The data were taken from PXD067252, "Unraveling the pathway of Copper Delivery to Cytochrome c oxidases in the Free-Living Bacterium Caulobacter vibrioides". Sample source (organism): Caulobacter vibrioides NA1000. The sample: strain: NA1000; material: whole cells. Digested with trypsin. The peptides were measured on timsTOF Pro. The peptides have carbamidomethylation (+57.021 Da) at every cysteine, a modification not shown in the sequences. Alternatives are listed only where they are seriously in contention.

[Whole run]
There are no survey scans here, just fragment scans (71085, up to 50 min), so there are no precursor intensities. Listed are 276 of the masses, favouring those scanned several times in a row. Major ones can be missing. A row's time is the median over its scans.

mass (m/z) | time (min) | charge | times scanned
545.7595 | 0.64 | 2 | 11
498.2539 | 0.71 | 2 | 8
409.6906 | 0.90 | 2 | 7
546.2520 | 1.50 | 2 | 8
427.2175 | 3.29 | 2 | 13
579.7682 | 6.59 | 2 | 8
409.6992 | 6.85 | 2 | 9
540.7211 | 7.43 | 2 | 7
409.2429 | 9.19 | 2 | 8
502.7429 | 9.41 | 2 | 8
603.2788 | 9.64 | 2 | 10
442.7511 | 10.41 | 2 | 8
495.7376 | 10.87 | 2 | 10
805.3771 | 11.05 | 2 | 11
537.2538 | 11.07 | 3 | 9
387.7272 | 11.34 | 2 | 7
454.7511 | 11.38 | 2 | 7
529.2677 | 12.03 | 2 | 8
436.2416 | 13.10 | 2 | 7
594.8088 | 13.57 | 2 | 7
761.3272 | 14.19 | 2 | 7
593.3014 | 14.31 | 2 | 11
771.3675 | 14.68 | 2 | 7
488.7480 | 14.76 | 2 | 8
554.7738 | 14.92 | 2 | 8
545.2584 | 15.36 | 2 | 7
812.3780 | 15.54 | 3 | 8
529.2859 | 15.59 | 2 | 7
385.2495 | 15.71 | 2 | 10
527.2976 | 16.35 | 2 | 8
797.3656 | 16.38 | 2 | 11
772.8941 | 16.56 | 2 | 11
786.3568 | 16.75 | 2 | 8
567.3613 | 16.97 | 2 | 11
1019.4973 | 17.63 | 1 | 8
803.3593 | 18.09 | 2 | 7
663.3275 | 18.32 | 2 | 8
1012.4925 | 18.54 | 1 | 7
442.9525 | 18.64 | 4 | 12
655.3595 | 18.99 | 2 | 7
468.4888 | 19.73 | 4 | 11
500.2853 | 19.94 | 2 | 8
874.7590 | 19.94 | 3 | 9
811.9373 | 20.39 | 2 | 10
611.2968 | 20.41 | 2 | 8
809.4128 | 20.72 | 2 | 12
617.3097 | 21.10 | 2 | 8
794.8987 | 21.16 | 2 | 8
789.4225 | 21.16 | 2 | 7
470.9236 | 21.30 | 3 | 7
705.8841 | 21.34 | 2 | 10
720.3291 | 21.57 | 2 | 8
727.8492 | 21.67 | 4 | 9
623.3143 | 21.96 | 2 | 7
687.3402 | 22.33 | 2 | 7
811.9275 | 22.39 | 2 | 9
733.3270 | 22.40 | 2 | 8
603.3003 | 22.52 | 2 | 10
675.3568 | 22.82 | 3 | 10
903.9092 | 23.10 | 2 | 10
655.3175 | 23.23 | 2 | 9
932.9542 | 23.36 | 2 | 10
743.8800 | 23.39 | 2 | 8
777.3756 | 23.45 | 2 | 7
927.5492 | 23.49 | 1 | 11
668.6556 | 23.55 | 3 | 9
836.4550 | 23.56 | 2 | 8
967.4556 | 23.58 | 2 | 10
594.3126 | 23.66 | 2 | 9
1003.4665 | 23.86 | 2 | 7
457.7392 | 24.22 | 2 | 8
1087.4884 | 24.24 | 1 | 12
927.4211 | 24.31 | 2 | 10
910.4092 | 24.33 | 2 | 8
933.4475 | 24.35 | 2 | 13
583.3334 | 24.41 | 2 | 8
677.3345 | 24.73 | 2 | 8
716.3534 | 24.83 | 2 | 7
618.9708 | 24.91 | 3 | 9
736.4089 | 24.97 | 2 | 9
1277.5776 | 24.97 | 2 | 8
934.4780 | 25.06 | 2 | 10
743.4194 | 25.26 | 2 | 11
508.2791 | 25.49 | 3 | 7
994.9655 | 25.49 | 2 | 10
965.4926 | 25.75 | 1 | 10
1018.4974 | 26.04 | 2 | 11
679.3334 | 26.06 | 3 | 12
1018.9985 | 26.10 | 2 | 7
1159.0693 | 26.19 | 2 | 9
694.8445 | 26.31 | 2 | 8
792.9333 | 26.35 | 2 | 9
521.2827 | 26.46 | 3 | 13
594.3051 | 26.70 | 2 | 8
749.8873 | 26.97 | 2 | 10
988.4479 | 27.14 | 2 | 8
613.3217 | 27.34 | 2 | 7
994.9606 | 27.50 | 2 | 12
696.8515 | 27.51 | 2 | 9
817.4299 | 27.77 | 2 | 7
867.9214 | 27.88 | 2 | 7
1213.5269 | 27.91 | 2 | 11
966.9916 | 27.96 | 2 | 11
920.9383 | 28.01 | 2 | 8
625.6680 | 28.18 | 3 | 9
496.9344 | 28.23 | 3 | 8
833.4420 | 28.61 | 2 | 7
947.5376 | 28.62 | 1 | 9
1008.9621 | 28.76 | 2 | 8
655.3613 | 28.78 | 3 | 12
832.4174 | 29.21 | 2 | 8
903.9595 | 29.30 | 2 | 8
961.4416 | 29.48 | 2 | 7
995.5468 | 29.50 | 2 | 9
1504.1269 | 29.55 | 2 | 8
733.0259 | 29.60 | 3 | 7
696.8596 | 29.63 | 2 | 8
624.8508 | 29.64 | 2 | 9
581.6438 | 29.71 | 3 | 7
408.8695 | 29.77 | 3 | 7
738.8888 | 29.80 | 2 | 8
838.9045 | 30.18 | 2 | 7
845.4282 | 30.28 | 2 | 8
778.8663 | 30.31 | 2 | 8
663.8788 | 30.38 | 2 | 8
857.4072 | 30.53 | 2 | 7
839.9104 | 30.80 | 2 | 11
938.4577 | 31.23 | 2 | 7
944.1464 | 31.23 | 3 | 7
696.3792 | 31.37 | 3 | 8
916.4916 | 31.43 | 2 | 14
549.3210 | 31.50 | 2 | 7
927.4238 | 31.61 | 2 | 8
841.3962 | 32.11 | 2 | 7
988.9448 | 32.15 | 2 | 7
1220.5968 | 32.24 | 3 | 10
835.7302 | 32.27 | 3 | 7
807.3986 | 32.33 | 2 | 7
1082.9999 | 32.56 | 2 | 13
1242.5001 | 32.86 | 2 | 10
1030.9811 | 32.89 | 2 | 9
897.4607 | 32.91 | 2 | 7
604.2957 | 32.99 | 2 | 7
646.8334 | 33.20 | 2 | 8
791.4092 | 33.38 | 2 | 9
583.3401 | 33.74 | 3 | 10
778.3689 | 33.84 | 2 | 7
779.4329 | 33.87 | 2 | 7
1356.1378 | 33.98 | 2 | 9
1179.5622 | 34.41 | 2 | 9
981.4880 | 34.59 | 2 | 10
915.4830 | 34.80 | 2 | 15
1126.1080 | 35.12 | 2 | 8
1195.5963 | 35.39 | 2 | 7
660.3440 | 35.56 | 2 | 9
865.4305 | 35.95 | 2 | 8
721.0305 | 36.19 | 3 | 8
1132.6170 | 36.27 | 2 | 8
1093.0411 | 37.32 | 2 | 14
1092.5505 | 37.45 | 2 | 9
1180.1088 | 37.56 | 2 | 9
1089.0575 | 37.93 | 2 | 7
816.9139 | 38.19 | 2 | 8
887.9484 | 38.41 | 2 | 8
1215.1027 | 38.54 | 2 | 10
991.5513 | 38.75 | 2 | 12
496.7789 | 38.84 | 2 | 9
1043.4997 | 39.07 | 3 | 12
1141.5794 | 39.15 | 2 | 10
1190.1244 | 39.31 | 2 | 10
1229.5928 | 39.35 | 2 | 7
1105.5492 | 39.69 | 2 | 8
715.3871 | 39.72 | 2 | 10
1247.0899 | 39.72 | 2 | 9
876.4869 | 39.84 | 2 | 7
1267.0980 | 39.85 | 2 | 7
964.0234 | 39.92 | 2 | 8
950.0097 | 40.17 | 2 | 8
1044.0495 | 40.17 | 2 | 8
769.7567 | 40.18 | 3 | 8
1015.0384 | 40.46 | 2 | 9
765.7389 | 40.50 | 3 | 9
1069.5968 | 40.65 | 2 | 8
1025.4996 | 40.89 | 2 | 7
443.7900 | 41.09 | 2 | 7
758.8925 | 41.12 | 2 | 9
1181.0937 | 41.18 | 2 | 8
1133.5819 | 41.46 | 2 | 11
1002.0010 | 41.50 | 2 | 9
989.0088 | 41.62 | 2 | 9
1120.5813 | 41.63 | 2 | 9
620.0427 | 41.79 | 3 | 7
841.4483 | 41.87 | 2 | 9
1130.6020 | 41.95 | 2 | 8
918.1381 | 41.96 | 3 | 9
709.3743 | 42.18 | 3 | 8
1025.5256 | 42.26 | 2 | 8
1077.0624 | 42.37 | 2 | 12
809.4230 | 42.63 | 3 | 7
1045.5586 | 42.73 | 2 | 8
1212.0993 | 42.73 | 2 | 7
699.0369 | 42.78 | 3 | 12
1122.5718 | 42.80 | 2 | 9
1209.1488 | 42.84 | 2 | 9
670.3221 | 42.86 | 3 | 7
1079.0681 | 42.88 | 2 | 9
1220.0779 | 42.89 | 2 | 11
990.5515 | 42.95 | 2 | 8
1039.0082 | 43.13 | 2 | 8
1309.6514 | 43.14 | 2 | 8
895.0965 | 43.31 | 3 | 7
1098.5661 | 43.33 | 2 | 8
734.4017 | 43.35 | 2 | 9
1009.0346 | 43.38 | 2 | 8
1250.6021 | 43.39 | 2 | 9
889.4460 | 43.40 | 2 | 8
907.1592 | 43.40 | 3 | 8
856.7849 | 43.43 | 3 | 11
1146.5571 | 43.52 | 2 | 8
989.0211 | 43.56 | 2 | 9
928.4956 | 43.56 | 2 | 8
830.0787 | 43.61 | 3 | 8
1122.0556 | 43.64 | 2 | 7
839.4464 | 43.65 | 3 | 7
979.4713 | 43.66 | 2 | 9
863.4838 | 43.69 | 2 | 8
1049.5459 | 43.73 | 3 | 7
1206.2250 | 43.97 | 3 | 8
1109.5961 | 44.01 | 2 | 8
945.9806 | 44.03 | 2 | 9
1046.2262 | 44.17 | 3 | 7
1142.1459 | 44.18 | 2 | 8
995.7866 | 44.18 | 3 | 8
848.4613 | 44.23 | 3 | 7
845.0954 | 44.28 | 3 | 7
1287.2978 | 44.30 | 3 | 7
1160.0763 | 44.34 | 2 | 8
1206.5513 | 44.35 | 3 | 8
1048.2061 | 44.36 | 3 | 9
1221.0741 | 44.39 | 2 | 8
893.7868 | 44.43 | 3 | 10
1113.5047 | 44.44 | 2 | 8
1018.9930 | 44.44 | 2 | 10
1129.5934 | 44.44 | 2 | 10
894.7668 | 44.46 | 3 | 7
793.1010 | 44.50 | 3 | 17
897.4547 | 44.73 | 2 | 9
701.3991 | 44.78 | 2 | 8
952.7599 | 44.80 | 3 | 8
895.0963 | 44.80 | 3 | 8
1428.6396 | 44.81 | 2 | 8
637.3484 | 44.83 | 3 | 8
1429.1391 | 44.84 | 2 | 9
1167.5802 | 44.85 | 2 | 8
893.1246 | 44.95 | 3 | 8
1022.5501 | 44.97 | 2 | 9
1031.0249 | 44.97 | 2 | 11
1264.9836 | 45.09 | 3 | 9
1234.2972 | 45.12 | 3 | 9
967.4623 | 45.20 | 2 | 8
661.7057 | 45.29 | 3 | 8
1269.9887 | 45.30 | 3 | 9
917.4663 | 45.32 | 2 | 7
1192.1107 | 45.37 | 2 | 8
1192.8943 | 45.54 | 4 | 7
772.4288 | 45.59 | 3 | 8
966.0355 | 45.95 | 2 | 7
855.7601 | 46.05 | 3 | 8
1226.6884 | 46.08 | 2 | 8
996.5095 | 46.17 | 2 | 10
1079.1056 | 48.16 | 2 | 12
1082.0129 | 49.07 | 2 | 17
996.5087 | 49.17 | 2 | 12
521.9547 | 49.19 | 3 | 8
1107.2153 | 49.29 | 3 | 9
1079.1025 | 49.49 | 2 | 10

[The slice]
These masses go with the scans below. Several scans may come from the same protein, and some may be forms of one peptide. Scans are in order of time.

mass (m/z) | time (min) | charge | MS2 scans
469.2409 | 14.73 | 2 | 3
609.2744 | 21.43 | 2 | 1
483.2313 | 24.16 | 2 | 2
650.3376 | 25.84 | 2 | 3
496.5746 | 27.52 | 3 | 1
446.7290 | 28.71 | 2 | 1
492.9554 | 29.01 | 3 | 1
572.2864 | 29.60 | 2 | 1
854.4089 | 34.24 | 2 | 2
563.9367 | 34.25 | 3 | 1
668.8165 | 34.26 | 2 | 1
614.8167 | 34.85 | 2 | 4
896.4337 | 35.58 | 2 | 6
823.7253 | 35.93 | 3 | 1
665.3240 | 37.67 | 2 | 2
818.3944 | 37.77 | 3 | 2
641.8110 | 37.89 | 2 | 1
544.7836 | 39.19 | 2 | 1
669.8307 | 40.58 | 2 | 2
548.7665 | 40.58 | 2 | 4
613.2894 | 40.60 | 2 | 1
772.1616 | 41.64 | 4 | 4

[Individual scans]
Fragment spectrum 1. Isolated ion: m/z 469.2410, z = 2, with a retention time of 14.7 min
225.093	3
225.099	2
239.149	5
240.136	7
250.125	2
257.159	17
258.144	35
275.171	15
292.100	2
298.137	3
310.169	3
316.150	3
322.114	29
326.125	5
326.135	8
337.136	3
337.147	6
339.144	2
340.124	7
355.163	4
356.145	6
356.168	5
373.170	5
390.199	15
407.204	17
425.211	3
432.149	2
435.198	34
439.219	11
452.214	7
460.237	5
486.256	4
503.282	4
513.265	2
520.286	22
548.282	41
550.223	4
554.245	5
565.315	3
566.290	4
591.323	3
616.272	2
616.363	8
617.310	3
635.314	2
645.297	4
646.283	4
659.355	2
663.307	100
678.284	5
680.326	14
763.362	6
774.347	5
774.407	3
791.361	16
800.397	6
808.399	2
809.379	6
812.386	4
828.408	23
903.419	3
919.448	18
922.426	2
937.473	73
Shortlist: {"HSD[Dehydrated]IIDQK": "moderate, 75%", "HS[Dehydrated]DIIDQK": "very low, 15%", "none of these": "very low, 10%"}
Positional isomers that this scan does not fully resolve.
Source protein: 2-oxoglutarate dehydrogenase E1 component (sucA, A0A0H3C4B5)
Annotated peaks for the leading candidate: b2 at 225.099, y2-H2O at 257.159, y2-NH3 at 258.144, y2 at 275.171, internal SD[Dehydrated]I at 298.137, b3 at 322.114, y3-NH3 at 373.170, y3 at 390.199, a4 at 407.204, b4 at 435.198, internal D[Dehydrated]IID at 439.219, prec-H2O(2+) at 460.237, y4-NH3 at 486.256, y4 at 503.282, a5 at 520.286, b5 at 548.282, y5 at 616.363, a6 at 635.314, b6-H2O at 645.297, b6 at 663.307, b7-NH3 at 774.347, b7 at 791.361, prec at 937.473

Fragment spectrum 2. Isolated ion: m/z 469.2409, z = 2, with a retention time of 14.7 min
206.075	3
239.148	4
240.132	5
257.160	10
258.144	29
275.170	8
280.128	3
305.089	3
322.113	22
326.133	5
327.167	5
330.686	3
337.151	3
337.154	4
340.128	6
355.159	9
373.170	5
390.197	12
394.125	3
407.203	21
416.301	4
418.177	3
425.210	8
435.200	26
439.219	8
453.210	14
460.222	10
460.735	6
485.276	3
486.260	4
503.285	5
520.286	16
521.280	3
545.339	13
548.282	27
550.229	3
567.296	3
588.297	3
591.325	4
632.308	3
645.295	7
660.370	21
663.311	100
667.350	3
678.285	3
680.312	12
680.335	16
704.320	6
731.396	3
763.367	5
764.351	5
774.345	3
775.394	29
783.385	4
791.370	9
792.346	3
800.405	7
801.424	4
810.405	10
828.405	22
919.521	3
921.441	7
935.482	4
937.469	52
Shortlist: {"HS[Dehydrated]DIIDQK": "moderate, 80%", "HSD[Dehydrated]IIDQK": "very low, 5%"}
Positional isomers that this scan does not fully resolve.
Source protein: 2-oxoglutarate dehydrogenase E1 component (sucA, A0A0H3C4B5)
Annotated peaks for the leading candidate: y2-H2O at 257.160, y2-NH3 at 258.144, y2 at 275.170, b3 at 322.113, y3-NH3 at 373.170, y3 at 390.197, a4 at 407.203, b4 at 435.200, prec-NH3(2+) at 460.735, y4-H2O at 485.276, y4-NH3 at 486.260, y4 at 503.285, a5 at 520.286, b5 at 548.282, b6-H2O at 645.295, b6 at 663.311, y6 at 731.396, b7-NH3 at 774.345, y7-NH3 at 783.385, b7 at 791.370, y7 at 800.405, prec at 937.469

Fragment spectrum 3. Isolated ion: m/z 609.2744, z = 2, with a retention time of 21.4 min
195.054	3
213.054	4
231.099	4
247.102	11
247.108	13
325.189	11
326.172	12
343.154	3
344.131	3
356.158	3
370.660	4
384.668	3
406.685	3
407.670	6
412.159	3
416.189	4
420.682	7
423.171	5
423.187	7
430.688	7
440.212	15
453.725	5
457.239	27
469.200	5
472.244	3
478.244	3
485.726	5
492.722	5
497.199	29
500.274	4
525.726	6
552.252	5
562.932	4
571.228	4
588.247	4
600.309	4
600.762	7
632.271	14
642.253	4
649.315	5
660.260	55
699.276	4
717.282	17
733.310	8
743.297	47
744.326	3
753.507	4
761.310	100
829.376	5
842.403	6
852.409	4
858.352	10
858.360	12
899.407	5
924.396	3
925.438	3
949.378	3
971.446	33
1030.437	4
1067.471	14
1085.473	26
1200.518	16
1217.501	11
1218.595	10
Shortlist: {"TEEHYTPLNN": "very high, 99%"}
Source protein: 2-oxoglutarate dehydrogenase E1 component (sucA, A0A0H3C4B5)
Annotated peaks: b2 at 231.099, y2 at 247.102, internal PLN at 325.189, b7-H2O(2+) at 420.682, y4-NH3 at 440.212, y4 at 457.239, a4 at 469.200, y8-NH3(2+) at 485.726, b4 at 497.199, prec-NH3(2+) at 600.762, b5-H2O at 642.253, b5 at 660.260, a6 at 733.310, b6-H2O at 743.297, b6 at 761.310, b7 at 858.360, b8 at 971.446, b9-H2O at 1067.471, b9 at 1085.473

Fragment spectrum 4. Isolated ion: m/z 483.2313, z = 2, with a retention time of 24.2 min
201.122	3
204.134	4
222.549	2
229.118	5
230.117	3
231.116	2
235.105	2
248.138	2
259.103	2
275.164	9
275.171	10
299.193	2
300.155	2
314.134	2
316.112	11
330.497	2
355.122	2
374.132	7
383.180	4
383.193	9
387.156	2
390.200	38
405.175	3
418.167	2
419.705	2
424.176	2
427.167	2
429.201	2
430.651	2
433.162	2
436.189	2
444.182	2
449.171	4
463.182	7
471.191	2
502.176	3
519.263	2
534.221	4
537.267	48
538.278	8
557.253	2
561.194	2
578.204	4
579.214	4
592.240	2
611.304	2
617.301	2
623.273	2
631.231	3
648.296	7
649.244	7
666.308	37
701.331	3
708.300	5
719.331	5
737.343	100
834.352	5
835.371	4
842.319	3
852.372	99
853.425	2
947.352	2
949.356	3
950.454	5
Shortlist: {"LDAEFDAGK": "very high, 99%"}
Source protein: 2-oxoglutarate dehydrogenase E1 component (sucA, A0A0H3C4B5)
Annotated peaks: a2 at 201.122, y2 at 204.134, b2 at 229.118, y3 at 275.171, b3 at 300.155, internal DAE at 316.112, y4 at 390.200, b4 at 429.201, internal DAEF at 463.182, y5 at 537.267, y6-H2O at 648.296, y6 at 666.308, y7-H2O at 719.331, y7 at 737.343, y8 at 852.372

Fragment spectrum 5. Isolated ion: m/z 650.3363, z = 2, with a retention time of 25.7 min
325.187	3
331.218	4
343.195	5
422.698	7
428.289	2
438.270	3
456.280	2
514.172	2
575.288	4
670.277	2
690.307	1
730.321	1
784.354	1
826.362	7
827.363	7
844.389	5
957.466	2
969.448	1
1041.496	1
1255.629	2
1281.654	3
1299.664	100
Shortlist: {"AGLTLPGDEDRR": "high, 90%"}
Source protein: 2-oxoglutarate dehydrogenase E1 component (sucA, A0A0H3C4B5)
Annotated peaks: b4-H2O at 325.187, y2 at 331.218, b4 at 343.195, y7(2+) at 422.698, a5 at 428.289, b5-H2O at 438.270, b5 at 456.280, internal PGDED at 514.172, y4 at 575.288, internal PGDEDR at 670.277, y5 at 690.307, y6-NH3 at 730.321, y7-NH3 at 827.363, y7 at 844.389, y8 at 957.466, b10 at 969.448, y9-NH3 at 1041.496, prec at 1299.664

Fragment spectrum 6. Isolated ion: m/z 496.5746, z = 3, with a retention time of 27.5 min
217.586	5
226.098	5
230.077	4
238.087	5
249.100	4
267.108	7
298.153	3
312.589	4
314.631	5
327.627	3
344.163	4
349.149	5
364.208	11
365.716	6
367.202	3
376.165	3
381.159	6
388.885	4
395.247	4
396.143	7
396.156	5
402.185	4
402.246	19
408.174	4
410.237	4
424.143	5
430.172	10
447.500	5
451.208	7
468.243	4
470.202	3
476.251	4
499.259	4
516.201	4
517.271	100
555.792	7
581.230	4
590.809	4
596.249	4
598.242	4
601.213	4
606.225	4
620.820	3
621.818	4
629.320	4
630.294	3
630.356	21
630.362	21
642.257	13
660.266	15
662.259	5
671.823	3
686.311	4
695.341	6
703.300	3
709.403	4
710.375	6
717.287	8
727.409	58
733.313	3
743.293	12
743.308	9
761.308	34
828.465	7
Against scan 3, the neutral mass is about 270.17 Da heavier. Shared peaks include scan 3's b5 and b6. Shifted by that mass: that scan's y2 to 517.271 (y4 here), y4 to 727.409 (y6 here).
Shortlist: {"TEEHYTPLN[Deamidated]NIR": "very high, 98%"}
Source protein: 2-oxoglutarate dehydrogenase E1 component (sucA, A0A0H3C4B5)
Annotated peaks: internal N[Deamidated]N at 230.077, b4(2+) at 249.100, internal EH at 267.108, y6(2+) at 364.208, b6(2+) at 381.159, y3 at 402.246, internal EHY at 430.172, y4-H2O at 499.259, y4 at 517.271, y9-H2O(2+) at 555.792, y10(2+) at 629.320, y5 at 630.356, b5-H2O at 642.257, b5 at 660.266, y6-NH3 at 710.375, y6 at 727.409, a6 at 733.313, b6-H2O at 743.293, b6 at 761.308, y7 at 828.465

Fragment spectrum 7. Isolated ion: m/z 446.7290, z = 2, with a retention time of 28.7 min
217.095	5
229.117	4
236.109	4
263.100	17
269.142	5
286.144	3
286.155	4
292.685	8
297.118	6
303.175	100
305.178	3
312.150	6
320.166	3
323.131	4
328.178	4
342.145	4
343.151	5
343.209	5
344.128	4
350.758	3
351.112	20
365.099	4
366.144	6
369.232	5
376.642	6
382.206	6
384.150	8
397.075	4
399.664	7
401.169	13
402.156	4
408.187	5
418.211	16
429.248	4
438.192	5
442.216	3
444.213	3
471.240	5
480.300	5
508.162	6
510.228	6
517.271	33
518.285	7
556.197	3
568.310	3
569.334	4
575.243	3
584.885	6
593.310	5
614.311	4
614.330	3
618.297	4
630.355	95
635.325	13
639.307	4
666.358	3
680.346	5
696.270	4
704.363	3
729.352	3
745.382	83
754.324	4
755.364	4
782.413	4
Shortlist: {"FDLVDQR": "very high, 99%"}
Source protein: 2-oxoglutarate dehydrogenase E1 component (sucA, A0A0H3C4B5)
Annotated peaks: internal DL at 229.117, b2 at 263.100, y2-NH3 at 286.155, y2 at 303.175, y3 at 418.211, y4 at 517.271, y5 at 630.355, y6 at 745.382

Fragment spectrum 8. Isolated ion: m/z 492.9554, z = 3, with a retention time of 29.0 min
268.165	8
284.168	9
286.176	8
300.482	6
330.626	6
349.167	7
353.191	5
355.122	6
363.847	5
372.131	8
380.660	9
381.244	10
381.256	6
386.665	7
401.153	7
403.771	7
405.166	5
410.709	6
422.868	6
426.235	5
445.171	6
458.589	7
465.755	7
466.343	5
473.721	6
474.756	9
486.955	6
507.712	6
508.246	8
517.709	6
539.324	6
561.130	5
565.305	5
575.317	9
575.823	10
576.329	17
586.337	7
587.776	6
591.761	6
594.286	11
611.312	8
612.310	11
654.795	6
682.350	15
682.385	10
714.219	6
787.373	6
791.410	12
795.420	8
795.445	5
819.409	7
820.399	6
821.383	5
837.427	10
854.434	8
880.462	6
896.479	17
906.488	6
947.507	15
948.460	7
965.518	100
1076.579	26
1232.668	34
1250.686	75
Shortlist: {"LITAIPERIDAHK": "high, 90%"}
Source protein: 2-oxoglutarate dehydrogenase E1 component (sucA, A0A0H3C4B5)
Annotated peaks: internal ITA-H2O at 268.165, y2 at 284.168, internal ITA at 286.176, b4-H2O at 381.244, y8-NH3(2+) at 474.756, prec-H2O(3+) at 486.955, y5-H2O at 565.305, y10(2+) at 575.317, y10(2+) 13C at 575.823, internal PERID at 611.312, internal PERIDA at 682.350, y12(2+) at 682.385, y8-H2O at 947.507, y8 at 965.518, y11-H2O at 1232.668, y11 at 1250.686

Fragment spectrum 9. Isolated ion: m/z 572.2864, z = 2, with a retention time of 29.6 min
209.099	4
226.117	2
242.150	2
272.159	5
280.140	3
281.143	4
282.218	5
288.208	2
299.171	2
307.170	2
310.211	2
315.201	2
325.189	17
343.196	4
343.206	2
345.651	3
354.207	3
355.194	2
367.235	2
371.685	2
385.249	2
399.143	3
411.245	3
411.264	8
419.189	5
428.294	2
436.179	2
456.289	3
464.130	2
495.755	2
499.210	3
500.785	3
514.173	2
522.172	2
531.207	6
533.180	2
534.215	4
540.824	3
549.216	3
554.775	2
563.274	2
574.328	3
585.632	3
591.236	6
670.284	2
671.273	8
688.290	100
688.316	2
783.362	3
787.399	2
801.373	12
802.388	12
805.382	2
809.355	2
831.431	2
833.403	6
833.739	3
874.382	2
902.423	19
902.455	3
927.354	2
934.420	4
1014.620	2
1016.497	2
Against scan 5, this peptide measures about 156.10 Da lighter. Shared peaks include scan 5's b4. Shifted by that mass: scan 5's y4 to 419.189 (y3 here), y5 to 534.215 (y4 here), y7 to 688.290 (y6 here), y8 to 801.373 (y7 here).
Shortlist: {"AGLTLPGDEDR": "very high, 99%"}
Source protein: 2-oxoglutarate dehydrogenase E1 component (sucA, A0A0H3C4B5)
Annotated peaks: b3 at 242.150, internal GLT at 272.159, a4 at 315.201, b4-H2O at 325.189, b4 at 343.196, y3 at 419.189, y4 at 534.215, y5 at 591.236, y6-H2O at 670.284, y6 at 688.290, y7-H2O at 783.362, y7 at 801.373, y8 at 902.423

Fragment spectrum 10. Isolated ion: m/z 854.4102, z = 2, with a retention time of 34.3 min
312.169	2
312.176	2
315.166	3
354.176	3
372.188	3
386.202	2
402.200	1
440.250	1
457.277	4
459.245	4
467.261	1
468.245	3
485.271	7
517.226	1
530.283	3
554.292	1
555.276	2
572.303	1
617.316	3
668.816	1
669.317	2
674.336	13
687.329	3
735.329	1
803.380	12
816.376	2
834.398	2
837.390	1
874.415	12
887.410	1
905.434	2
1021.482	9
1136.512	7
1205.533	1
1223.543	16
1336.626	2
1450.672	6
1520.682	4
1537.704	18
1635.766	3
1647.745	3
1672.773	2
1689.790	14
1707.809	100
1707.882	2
Shortlist: {"AVSNLSDFAEGSAFHR": "very high, 99%"}
Source protein: 2-oxoglutarate dehydrogenase E1 component (sucA, A0A0H3C4B5)
Annotated peaks: y2 at 312.176, internal SNL at 315.166, b4-H2O at 354.176, b4 at 372.188, internal SNLS at 402.200, a5 at 457.277, y3 at 459.245, b5-H2O at 467.261, b5-NH3 at 468.245, b5 at 485.271, y4 at 530.283, b6-H2O at 554.292, b6-NH3 at 555.276, b6 at 572.303, y5 at 617.316, y12(2+) at 668.816, b7-H2O at 669.317, y6 at 674.336, b7 at 687.329, y7 at 803.380, b8 at 834.398, y8 at 874.415, b9 at 905.434, y9 at 1021.482, y10 at 1136.512, y11-H2O at 1205.533, y11 at 1223.543, y12 at 1336.626, y13 at 1450.672, y14-NH3 at 1520.682, y14 at 1537.704, prec at 1707.809

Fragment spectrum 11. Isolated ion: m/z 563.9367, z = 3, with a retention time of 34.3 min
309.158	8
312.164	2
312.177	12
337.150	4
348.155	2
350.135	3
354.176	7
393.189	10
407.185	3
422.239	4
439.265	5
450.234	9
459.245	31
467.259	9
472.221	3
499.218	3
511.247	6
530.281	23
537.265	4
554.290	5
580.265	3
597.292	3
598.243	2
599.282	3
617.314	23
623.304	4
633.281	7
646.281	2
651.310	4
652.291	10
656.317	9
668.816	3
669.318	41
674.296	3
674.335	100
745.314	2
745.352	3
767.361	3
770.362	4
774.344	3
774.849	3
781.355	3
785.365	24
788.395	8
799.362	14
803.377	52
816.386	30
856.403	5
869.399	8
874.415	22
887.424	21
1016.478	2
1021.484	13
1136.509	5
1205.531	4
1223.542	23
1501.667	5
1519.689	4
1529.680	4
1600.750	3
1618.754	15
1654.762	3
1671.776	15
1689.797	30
Relative to scan 10, this peptide measures about 18.02 Da lighter. The peaks in common include that scan's y5, y6, y7, y8, y9, y10, y11 and y12(2+). Shifted by that mass: scan 10's b4 to 354.176, b5 to 467.259, b6 to 554.290, b7 to 669.318, b8 to 816.386.
Shortlist: {"AVS[Dehydrated]NLSDFAEGSAFHR": "high, 85%", "none of these": "very low, 15%"}
Source protein: 2-oxoglutarate dehydrogenase E1 component (sucA, A0A0H3C4B5)
Annotated peaks: y5(2+) at 309.158, y2 at 312.177, b4-NH3 at 337.150, internal FAE at 348.155, internal SDF at 350.135, b4 at 354.176, y7-H2O(2+) at 393.189, a5 at 439.265, b5-NH3 at 450.234, y3 at 459.245, b5 at 467.259, y9(2+) at 511.247, y4 at 530.281, b6-NH3 at 537.265, b6 at 554.290, y5 at 617.314, b7-H2O at 651.310, b7-NH3 at 652.291, y12(2+) at 668.816, b7 at 669.318, y6 at 674.335, y7-H2O at 785.365, a8 at 788.395, b8-NH3 at 799.362, y7 at 803.377, b8 at 816.386, y8-H2O at 856.403, y8 at 874.415, b9 at 887.424, y9 at 1021.484, y10 at 1136.509, y11-H2O at 1205.531, y11 at 1223.542, y14-H2O at 1501.667, y14 at 1519.689, y15-H2O at 1600.750, y15 at 1618.754, prec at 1689.797

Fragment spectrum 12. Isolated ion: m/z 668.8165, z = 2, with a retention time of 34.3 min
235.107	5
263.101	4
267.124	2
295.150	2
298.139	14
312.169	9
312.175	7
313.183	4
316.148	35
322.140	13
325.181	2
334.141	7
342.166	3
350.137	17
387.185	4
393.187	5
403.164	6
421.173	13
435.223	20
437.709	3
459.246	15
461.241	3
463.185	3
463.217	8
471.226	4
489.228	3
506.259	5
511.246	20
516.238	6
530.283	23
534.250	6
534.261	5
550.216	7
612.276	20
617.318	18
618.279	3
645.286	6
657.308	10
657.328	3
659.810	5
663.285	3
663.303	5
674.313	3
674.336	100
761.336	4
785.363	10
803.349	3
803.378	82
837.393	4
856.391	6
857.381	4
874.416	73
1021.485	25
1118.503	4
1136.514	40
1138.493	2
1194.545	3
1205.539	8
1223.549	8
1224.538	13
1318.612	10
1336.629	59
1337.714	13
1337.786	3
Compared with scan 10, the neutral mass is about 371.19 Da lighter. Recurring here: that scan's y4, y5, y6, y7, y8, y9, y10 and y11. Moved by the same mass: that scan's b7 to 316.148 (b3 here), b8 to 463.217 (b4 here), b9 to 534.250 (b5 here).
Shortlist: {"LSDFAEGSAFHR": "very high, 99%"}
Source protein: 2-oxoglutarate dehydrogenase E1 component (sucA, A0A0H3C4B5)
Annotated peaks: internal DF-CO at 235.107, internal DF at 263.101, y2-NH3 at 295.150, b3-H2O at 298.139, y2 at 312.175, b3 at 316.148, internal DFA at 334.141, internal SDF at 350.137, y7-H2O(2+) at 393.187, internal SDFA at 421.173, a4 at 435.223, y8(2+) at 437.709, y3 at 459.246, internal DFAE at 463.185, b4 at 463.217, a5 at 506.259, y9(2+) at 511.246, b5-H2O at 516.238, y4 at 530.283, b5 at 534.250, y11(2+) at 612.276, y5 at 617.318, b6-H2O at 645.286, y6-NH3 at 657.308, prec-H2O(2+) at 659.810, b6 at 663.303, y6 at 674.336, y7-H2O at 785.363, y7 at 803.378, y8-NH3 at 857.381, y8 at 874.416, y9 at 1021.485, y10-H2O at 1118.503, y10 at 1136.514, y11-H2O at 1205.539, y11 at 1223.549, prec at 1336.629

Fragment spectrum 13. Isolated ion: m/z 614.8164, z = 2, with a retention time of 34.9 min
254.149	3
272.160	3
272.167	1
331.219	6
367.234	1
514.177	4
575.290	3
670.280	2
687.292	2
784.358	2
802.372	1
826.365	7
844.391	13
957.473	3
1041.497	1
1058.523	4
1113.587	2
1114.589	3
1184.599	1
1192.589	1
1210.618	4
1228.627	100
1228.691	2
Relative to scan 5, the neutral mass is about 71.04 Da lighter. The peaks in common include that scan's y2, y4, y7 and y8. Moved by the same mass: that scan's b4 to 272.160 (b3 here).
Shortlist: {"GLTLPGDEDRR": "very high, 99%"}
Source protein: 2-oxoglutarate dehydrogenase E1 component (sucA, A0A0H3C4B5)
Annotated peaks: b3-H2O at 254.149, b3 at 272.160, y2 at 331.219, b4-H2O at 367.234, internal PGDED at 514.177, y4 at 575.290, internal PGDEDR at 670.280, y7 at 844.391, y8 at 957.473, y9-NH3 at 1041.497, y9 at 1058.523, prec at 1228.627

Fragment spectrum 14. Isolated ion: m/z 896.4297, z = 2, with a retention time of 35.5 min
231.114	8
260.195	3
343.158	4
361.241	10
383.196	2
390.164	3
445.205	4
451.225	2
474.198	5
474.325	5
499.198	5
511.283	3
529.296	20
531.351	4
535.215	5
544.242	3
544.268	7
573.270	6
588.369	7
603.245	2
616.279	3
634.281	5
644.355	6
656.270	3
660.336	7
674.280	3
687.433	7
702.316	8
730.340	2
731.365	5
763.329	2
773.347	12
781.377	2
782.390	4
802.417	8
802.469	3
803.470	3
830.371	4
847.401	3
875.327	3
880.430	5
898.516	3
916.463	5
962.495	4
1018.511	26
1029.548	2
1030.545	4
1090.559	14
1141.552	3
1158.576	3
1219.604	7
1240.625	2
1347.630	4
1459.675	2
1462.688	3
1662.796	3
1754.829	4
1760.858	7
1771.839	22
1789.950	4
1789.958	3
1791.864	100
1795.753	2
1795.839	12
Shortlist: {"VMVDGAEAGCDVGGITLK": "very high, 99%"}
Source protein: 2-oxoglutarate dehydrogenase E1 component (sucA, A0A0H3C4B5)
Annotated peaks: b2 at 231.114, y2 at 260.195, internal VDGA at 343.158, y3 at 361.241, b4 at 445.205, y4 at 474.325, y5 at 531.351, b6 at 573.270, y6 at 588.369, y7 at 687.433, b7 at 702.316, b8 at 773.347, y16(2+) at 781.377, y8 at 802.469, b9 at 830.371, y9 at 962.495, y11 at 1090.559, y12 at 1219.604, y15 at 1462.688, prec at 1791.864

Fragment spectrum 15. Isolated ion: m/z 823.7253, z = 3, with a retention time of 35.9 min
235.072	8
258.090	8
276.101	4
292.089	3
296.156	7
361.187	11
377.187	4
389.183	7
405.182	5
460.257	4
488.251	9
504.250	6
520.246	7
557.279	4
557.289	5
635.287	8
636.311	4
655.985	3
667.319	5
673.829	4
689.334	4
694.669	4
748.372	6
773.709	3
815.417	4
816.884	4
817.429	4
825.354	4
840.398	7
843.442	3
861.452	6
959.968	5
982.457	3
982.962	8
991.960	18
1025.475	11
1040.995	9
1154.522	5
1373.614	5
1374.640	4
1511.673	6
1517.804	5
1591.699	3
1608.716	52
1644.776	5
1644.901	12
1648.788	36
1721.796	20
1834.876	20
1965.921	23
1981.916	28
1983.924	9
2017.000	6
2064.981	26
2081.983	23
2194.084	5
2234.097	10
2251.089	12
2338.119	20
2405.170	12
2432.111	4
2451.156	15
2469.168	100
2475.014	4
Shortlist: {"MSGLVM[Oxidation]LLPHGYEGQGPEHSSAR": "very high, 98%"}
Source protein: 2-oxoglutarate dehydrogenase E1 component (sucA, A0A0H3C4B5)
Annotated peaks: b3-H2O at 258.090, b3 at 276.101, a4 at 361.187, b4 at 389.183, a5 at 460.257, b5 at 488.251, y5 at 557.279, b6 at 635.287, b7 at 748.372, y8 at 840.398, b8-H2O at 843.442, b8 at 861.452, y18-H2O(2+) at 982.457, y18-NH3(2+) at 982.962, y10 at 1025.475, y19(2+) at 1040.995, y11 at 1154.522, y14 at 1511.673, y15-NH3 at 1591.699, y15 at 1608.716, y16 at 1721.796, y17 at 1834.876, y18 at 1981.916, y20 at 2194.084, y21 at 2251.089, y22 at 2338.119, prec at 2469.168

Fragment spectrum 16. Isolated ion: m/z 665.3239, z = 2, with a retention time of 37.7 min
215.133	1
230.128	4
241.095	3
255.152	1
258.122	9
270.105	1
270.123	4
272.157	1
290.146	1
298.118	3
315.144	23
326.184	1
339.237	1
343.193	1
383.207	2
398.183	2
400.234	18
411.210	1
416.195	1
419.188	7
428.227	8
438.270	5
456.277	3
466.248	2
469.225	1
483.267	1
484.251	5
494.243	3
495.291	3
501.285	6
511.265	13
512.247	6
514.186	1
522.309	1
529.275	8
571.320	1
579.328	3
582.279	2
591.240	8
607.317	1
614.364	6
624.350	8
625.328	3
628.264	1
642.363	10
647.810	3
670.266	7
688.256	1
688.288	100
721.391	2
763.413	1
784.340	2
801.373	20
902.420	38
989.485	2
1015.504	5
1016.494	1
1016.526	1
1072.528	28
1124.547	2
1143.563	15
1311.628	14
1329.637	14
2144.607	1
Against scan 9, the neutral mass is about 186.08 Da heavier. Recurring here: scan 9's y3, y5, y6, y7 and y8. Shifted by that mass: scan 9's b3 to 428.227 (b4 here), b4 to 529.275 (b5 here).
Shortlist: {"WAGLTLPGDEDR": "very high, 99%"}
Source protein: 2-oxoglutarate dehydrogenase E1 component (sucA, A0A0H3C4B5)
Annotated peaks: a2 at 230.128, b2 at 258.122, y2 at 290.146, b3 at 315.144, a4 at 400.234, y3 at 419.188, b4 at 428.227, a5 at 501.285, b5-H2O at 511.265, b5 at 529.275, y5 at 591.240, a6 at 614.364, b6-H2O at 624.350, b6 at 642.363, y6 at 688.288, y7-NH3 at 784.340, y7 at 801.373, y8 at 902.420, y9 at 1015.504, y10 at 1072.528, y11 at 1143.563, prec at 1329.637

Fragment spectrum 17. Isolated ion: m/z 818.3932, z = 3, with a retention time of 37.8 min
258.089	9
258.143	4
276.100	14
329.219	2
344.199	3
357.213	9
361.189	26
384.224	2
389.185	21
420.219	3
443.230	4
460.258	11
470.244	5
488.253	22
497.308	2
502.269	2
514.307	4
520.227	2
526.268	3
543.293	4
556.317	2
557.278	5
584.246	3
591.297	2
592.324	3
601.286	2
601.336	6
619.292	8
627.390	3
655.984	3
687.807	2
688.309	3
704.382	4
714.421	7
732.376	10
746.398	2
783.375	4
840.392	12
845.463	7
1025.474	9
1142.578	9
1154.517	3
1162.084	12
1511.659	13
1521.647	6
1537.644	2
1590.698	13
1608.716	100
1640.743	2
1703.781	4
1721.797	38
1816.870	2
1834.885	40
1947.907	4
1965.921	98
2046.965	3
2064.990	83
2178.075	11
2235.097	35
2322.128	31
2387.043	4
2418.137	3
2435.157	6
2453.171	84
Compared with scan 15, the neutral mass is about 16.00 Da lighter. The peaks in common include that scan's y5, y8, y10, y11, y14, y15, y16 and y17. Shifted by that mass: scan 15's b6 to 619.292, b7 to 732.376, b8 to 845.463, y18 to 1965.921, y20 to 2178.075.
Shortlist: {"MSGLVMLLPHGYEGQGPEHSSAR": "very high, 99%"}
Source protein: 2-oxoglutarate dehydrogenase E1 component (sucA, A0A0H3C4B5)
Annotated peaks: b3-H2O at 258.089, internal SGL at 258.143, b3 at 276.100, internal LVM at 344.199, internal SGLV at 357.213, a4 at 361.189, b4 at 389.185, y4 at 420.219, a5 at 460.258, b5-H2O at 470.244, b5 at 488.253, y5 at 557.278, internal PHGYE at 584.246, a6 at 591.297, b6-H2O at 601.286, b6 at 619.292, y13(2+) at 687.807, y13(2+) 13C at 688.309, a7 at 704.382, b7 at 732.376, y7 at 783.375, y8 at 840.392, b8 at 845.463, y10 at 1025.474, y11 at 1154.517, y14 at 1511.659, y15-H2O at 1590.698, y15 at 1608.716, y16-H2O at 1703.781, y16 at 1721.797, y17-H2O at 1816.870, y17 at 1834.885, y18-H2O at 1947.907, y18 at 1965.921, y19-H2O at 2046.965, y19 at 2064.990, y20 at 2178.075, y21 at 2235.097, y22 at 2322.128, prec at 2453.171

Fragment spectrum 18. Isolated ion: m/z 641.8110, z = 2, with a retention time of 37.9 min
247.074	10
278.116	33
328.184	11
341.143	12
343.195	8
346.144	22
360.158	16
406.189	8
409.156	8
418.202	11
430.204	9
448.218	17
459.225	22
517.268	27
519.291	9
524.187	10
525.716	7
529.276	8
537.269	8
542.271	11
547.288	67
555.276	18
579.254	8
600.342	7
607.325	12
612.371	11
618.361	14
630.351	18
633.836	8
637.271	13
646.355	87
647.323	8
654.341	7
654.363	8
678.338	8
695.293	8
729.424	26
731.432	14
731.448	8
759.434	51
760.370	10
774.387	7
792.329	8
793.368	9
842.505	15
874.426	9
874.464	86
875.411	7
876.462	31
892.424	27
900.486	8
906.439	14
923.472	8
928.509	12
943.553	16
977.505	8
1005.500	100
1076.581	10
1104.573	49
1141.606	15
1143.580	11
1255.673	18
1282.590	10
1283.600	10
Shortlist: {"FGKDVVIDMVC": "very high, 99%"}
Source protein: 2-oxoglutarate dehydrogenase E1 component (sucA, A0A0H3C4B5)
Annotated peaks: internal DM at 247.074, y2 at 278.116, internal VID at 328.184, internal KDV at 343.195, internal DMV at 346.144, internal IDM at 360.158, y3 at 409.156, b4-H2O at 430.204, b4 at 448.218, internal VIDM at 459.225, a5 at 519.291, y4 at 524.187, b5-H2O at 529.276, b5 at 547.288, a6 at 618.361, y5 at 637.271, b6 at 646.355, a7 at 731.448, b7 at 759.434, b8 at 874.464, a9 at 977.505, b9 at 1005.500, a10 at 1076.581, b10 at 1104.573

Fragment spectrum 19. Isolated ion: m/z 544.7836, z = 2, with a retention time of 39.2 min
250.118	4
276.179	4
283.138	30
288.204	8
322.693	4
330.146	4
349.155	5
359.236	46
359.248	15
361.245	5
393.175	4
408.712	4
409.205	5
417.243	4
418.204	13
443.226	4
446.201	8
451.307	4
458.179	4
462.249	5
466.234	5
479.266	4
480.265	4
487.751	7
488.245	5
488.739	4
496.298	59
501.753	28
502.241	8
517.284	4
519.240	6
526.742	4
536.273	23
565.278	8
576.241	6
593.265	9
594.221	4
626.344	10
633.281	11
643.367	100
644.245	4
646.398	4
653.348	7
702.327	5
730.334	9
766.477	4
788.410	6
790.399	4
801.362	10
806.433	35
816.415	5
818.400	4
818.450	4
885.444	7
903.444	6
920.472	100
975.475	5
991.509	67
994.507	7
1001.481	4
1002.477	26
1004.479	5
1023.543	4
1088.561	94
Shortlist: {"PANYFHALR": "very high, 99%"}
Source protein: 2-oxoglutarate dehydrogenase E1 component (sucA, A0A0H3C4B5)
Annotated peaks: b3 at 283.138, y2 at 288.204, y3 at 359.236, b4 at 446.201, y4-NH3 at 479.266, y8-NH3(2+) at 487.751, y4 at 496.298, prec-NH3(2+) at 536.273, a5 at 565.278, b5-NH3 at 576.241, b5 at 593.265, y5-NH3 at 626.344, y5 at 643.367, b6 at 730.334, b7 at 801.362, y6 at 806.433, y7-NH3 at 903.444, y7 at 920.472, y8 at 991.509, prec at 1088.561

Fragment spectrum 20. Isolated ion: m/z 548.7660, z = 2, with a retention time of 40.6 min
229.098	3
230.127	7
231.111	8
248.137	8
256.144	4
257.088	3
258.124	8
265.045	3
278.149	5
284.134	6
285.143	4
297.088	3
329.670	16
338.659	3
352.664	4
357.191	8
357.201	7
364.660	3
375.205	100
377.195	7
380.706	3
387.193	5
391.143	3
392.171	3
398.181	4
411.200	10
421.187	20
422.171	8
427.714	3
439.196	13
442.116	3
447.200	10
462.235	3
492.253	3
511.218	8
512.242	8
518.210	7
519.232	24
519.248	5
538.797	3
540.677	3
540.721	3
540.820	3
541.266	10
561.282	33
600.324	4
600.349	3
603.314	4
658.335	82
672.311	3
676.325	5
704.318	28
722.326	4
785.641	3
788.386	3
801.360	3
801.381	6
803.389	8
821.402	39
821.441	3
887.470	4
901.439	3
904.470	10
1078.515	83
Shortlist: {"QFYPWPMK": "very high, 99%"}
Source protein: 2-oxoglutarate dehydrogenase E1 component (sucA, A0A0H3C4B5)
Annotated peaks: internal PM at 229.098, a2 at 248.137, b2-H2O at 258.124, y2 at 278.149, y5(2+) at 329.670, y3-H2O at 357.191, y3 at 375.205, y6(2+) at 411.200, b3-H2O at 421.187, b3-NH3 at 422.171, b3 at 439.196, internal YPW at 447.200, y4 at 561.282, y5 at 658.335, b5-H2O at 704.318, b5 at 722.326, y6 at 821.402

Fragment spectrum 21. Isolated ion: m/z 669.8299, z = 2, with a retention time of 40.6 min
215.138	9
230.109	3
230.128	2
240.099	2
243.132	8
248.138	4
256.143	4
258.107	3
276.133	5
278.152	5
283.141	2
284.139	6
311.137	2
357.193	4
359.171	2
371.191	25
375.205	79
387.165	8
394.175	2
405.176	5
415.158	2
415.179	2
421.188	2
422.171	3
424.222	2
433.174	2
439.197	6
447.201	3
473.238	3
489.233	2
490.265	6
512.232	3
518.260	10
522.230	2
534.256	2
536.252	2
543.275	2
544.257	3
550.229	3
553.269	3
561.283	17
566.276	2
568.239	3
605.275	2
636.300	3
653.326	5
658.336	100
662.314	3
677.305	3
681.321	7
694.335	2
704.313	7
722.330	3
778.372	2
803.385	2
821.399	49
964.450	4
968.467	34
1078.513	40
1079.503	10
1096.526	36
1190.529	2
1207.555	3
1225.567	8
Compared with scan 20, this peptide measures about 242.13 Da heavier. Shared peaks include scan 20's y2, y3, y4, y5 and y6. Moved by the same mass: that scan's b3 to 681.321 (b5 here), b5 to 964.450 (b7 here).
Shortlist: {"LEQFYPWPMK": "very high, 99%"}
Source protein: 2-oxoglutarate dehydrogenase E1 component (sucA, A0A0H3C4B5)
Annotated peaks: a2 at 215.138, internal EQ-H2O at 240.099, b2 at 243.132, internal QF-CO at 248.138, internal PW-CO at 256.143, internal EQ at 258.107, internal QF at 276.133, y2 at 278.152, internal FY-CO at 283.141, internal PW at 284.139, internal FY at 311.137, y3-H2O at 357.193, b3 at 371.191, y3 at 375.205, internal EQF-H2O at 387.165, internal EQF at 405.176, internal WPM at 415.179, internal QFY at 439.197, internal YPW at 447.201, a4 at 490.265, internal PWPM at 512.232, b4 at 518.260, internal QFYP at 536.252, y4-H2O at 543.275, y4-NH3 at 544.257, y4 at 561.283, internal EQFY at 568.239, a5 at 653.326, y5 at 658.336, b5 at 681.321, b6 at 778.372, y6 at 821.399, b7 at 964.450, y7 at 968.467, y8-NH3 at 1079.503, y8 at 1096.526, y9-H2O at 1207.555, y9 at 1225.567

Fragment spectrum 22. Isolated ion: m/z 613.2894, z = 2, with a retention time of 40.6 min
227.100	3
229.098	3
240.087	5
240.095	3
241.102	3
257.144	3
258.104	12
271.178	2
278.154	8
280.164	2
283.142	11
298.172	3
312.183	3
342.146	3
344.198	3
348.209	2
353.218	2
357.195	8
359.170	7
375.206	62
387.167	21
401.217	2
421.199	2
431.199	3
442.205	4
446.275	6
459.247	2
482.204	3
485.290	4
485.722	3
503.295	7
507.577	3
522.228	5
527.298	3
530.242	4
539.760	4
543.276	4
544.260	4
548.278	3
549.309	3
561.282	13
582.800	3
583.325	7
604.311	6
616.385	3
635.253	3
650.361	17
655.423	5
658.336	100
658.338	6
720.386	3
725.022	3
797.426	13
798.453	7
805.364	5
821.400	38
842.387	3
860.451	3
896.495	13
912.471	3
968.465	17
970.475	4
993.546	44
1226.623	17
Against scan 21, the neutral mass is about 113.08 Da lighter. Shared peaks include scan 21's y2, y3, y4, y5, y6 and y7. Shifted by that mass: that scan's b3 to 258.104 (b2 here).
Shortlist: {"EQFYPWPMK": "very high, 99%"}
Source protein: 2-oxoglutarate dehydrogenase E1 component (sucA, A0A0H3C4B5)
Annotated peaks: b2-H2O at 240.095, b2 at 258.104, y2 at 278.154, y3-H2O at 357.195, y3 at 375.206, b3-H2O at 387.167, y4-H2O at 543.276, y4-NH3 at 544.260, y4 at 561.282, y5 at 658.338, y6 at 821.400, y7 at 968.465

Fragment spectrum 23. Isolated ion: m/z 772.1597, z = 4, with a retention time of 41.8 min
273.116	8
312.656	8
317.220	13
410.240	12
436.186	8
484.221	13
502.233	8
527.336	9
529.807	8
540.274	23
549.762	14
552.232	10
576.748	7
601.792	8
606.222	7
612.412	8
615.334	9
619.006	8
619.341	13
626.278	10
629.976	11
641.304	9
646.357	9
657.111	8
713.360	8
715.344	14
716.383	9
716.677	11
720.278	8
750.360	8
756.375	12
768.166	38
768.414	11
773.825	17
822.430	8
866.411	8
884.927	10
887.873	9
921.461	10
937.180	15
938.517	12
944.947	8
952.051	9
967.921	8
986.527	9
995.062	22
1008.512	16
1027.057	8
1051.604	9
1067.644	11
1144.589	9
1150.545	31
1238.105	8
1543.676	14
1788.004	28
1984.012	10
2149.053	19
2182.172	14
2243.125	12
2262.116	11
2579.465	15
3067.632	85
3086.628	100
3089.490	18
Shortlist: {"EFDDNKVHLSLTANPSHLEIVNPVVIGK": "high, 90%"}
Source protein: 2-oxoglutarate dehydrogenase E1 component (sucA, A0A0H3C4B5)
Annotated peaks: y3 at 317.220, b8-H2O(2+) at 484.221, b9(2+) at 549.762, y6 at 612.412, b11-NH3(2+) at 641.304, b19(3+) at 716.677, b16(2+) at 884.927, y26(3+) at 937.180, b17-NH3(2+) at 944.947, y10 at 1067.644, y17 at 1788.004, b20-H2O at 2243.125, y24 at 2579.465

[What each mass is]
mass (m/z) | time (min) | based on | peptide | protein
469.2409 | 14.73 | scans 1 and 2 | HS[Dehydrated]DIIDQK (site uncertain) | sucA
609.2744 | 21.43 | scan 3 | TEEHYTPLNN | sucA
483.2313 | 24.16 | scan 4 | LDAEFDAGK | sucA
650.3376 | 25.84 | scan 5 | AGLTLPGDEDRR | sucA
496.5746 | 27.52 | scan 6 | TEEHYTPLN[Deamidated]NIR | sucA
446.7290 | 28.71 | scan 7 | FDLVDQR | sucA
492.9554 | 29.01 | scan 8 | LITAIPERIDAHK | sucA
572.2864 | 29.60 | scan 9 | AGLTLPGDEDR | sucA
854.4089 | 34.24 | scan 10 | AVSNLSDFAEGSAFHR | sucA
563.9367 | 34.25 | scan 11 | AVS[Dehydrated]NLSDFAEGSAFHR | sucA
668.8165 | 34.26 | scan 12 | LSDFAEGSAFHR | sucA
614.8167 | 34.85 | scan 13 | GLTLPGDEDRR | sucA
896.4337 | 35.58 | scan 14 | VMVDGAEAGCDVGGITLK | sucA
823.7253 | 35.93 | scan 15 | MSGLVM[Oxidation]LLPHGYEGQGPEHSSAR | sucA
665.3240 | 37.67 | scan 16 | WAGLTLPGDEDR | sucA
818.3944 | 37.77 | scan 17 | MSGLVMLLPHGYEGQGPEHSSAR | sucA
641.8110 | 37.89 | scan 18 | FGKDVVIDMVC | sucA
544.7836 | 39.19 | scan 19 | PANYFHALR | sucA
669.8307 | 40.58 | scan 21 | LEQFYPWPMK | sucA
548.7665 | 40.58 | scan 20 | QFYPWPMK | sucA
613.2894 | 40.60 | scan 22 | EQFYPWPMK | sucA
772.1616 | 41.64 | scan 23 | EFDDNKVHLSLTANPSHLEIVNPVVIGK | sucA

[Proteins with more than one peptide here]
- Scans 1, 2, 3, 4, 5, 6, 7, 8, 9, 10, 11, 12, 13, 14, 15, 16, 17, 18, 19, 20, 21, 22 and 23: 20 peptides of 2-oxoglutarate dehydrogenase E1 component (sucA, A0A0H3C4B5). These scans cover residues 342-369, 483-493, 552-560, 574-586, 602-614, 669-688, 753-775, 796-804, 829-862, 879-885 and 898-907 of its 987 residues.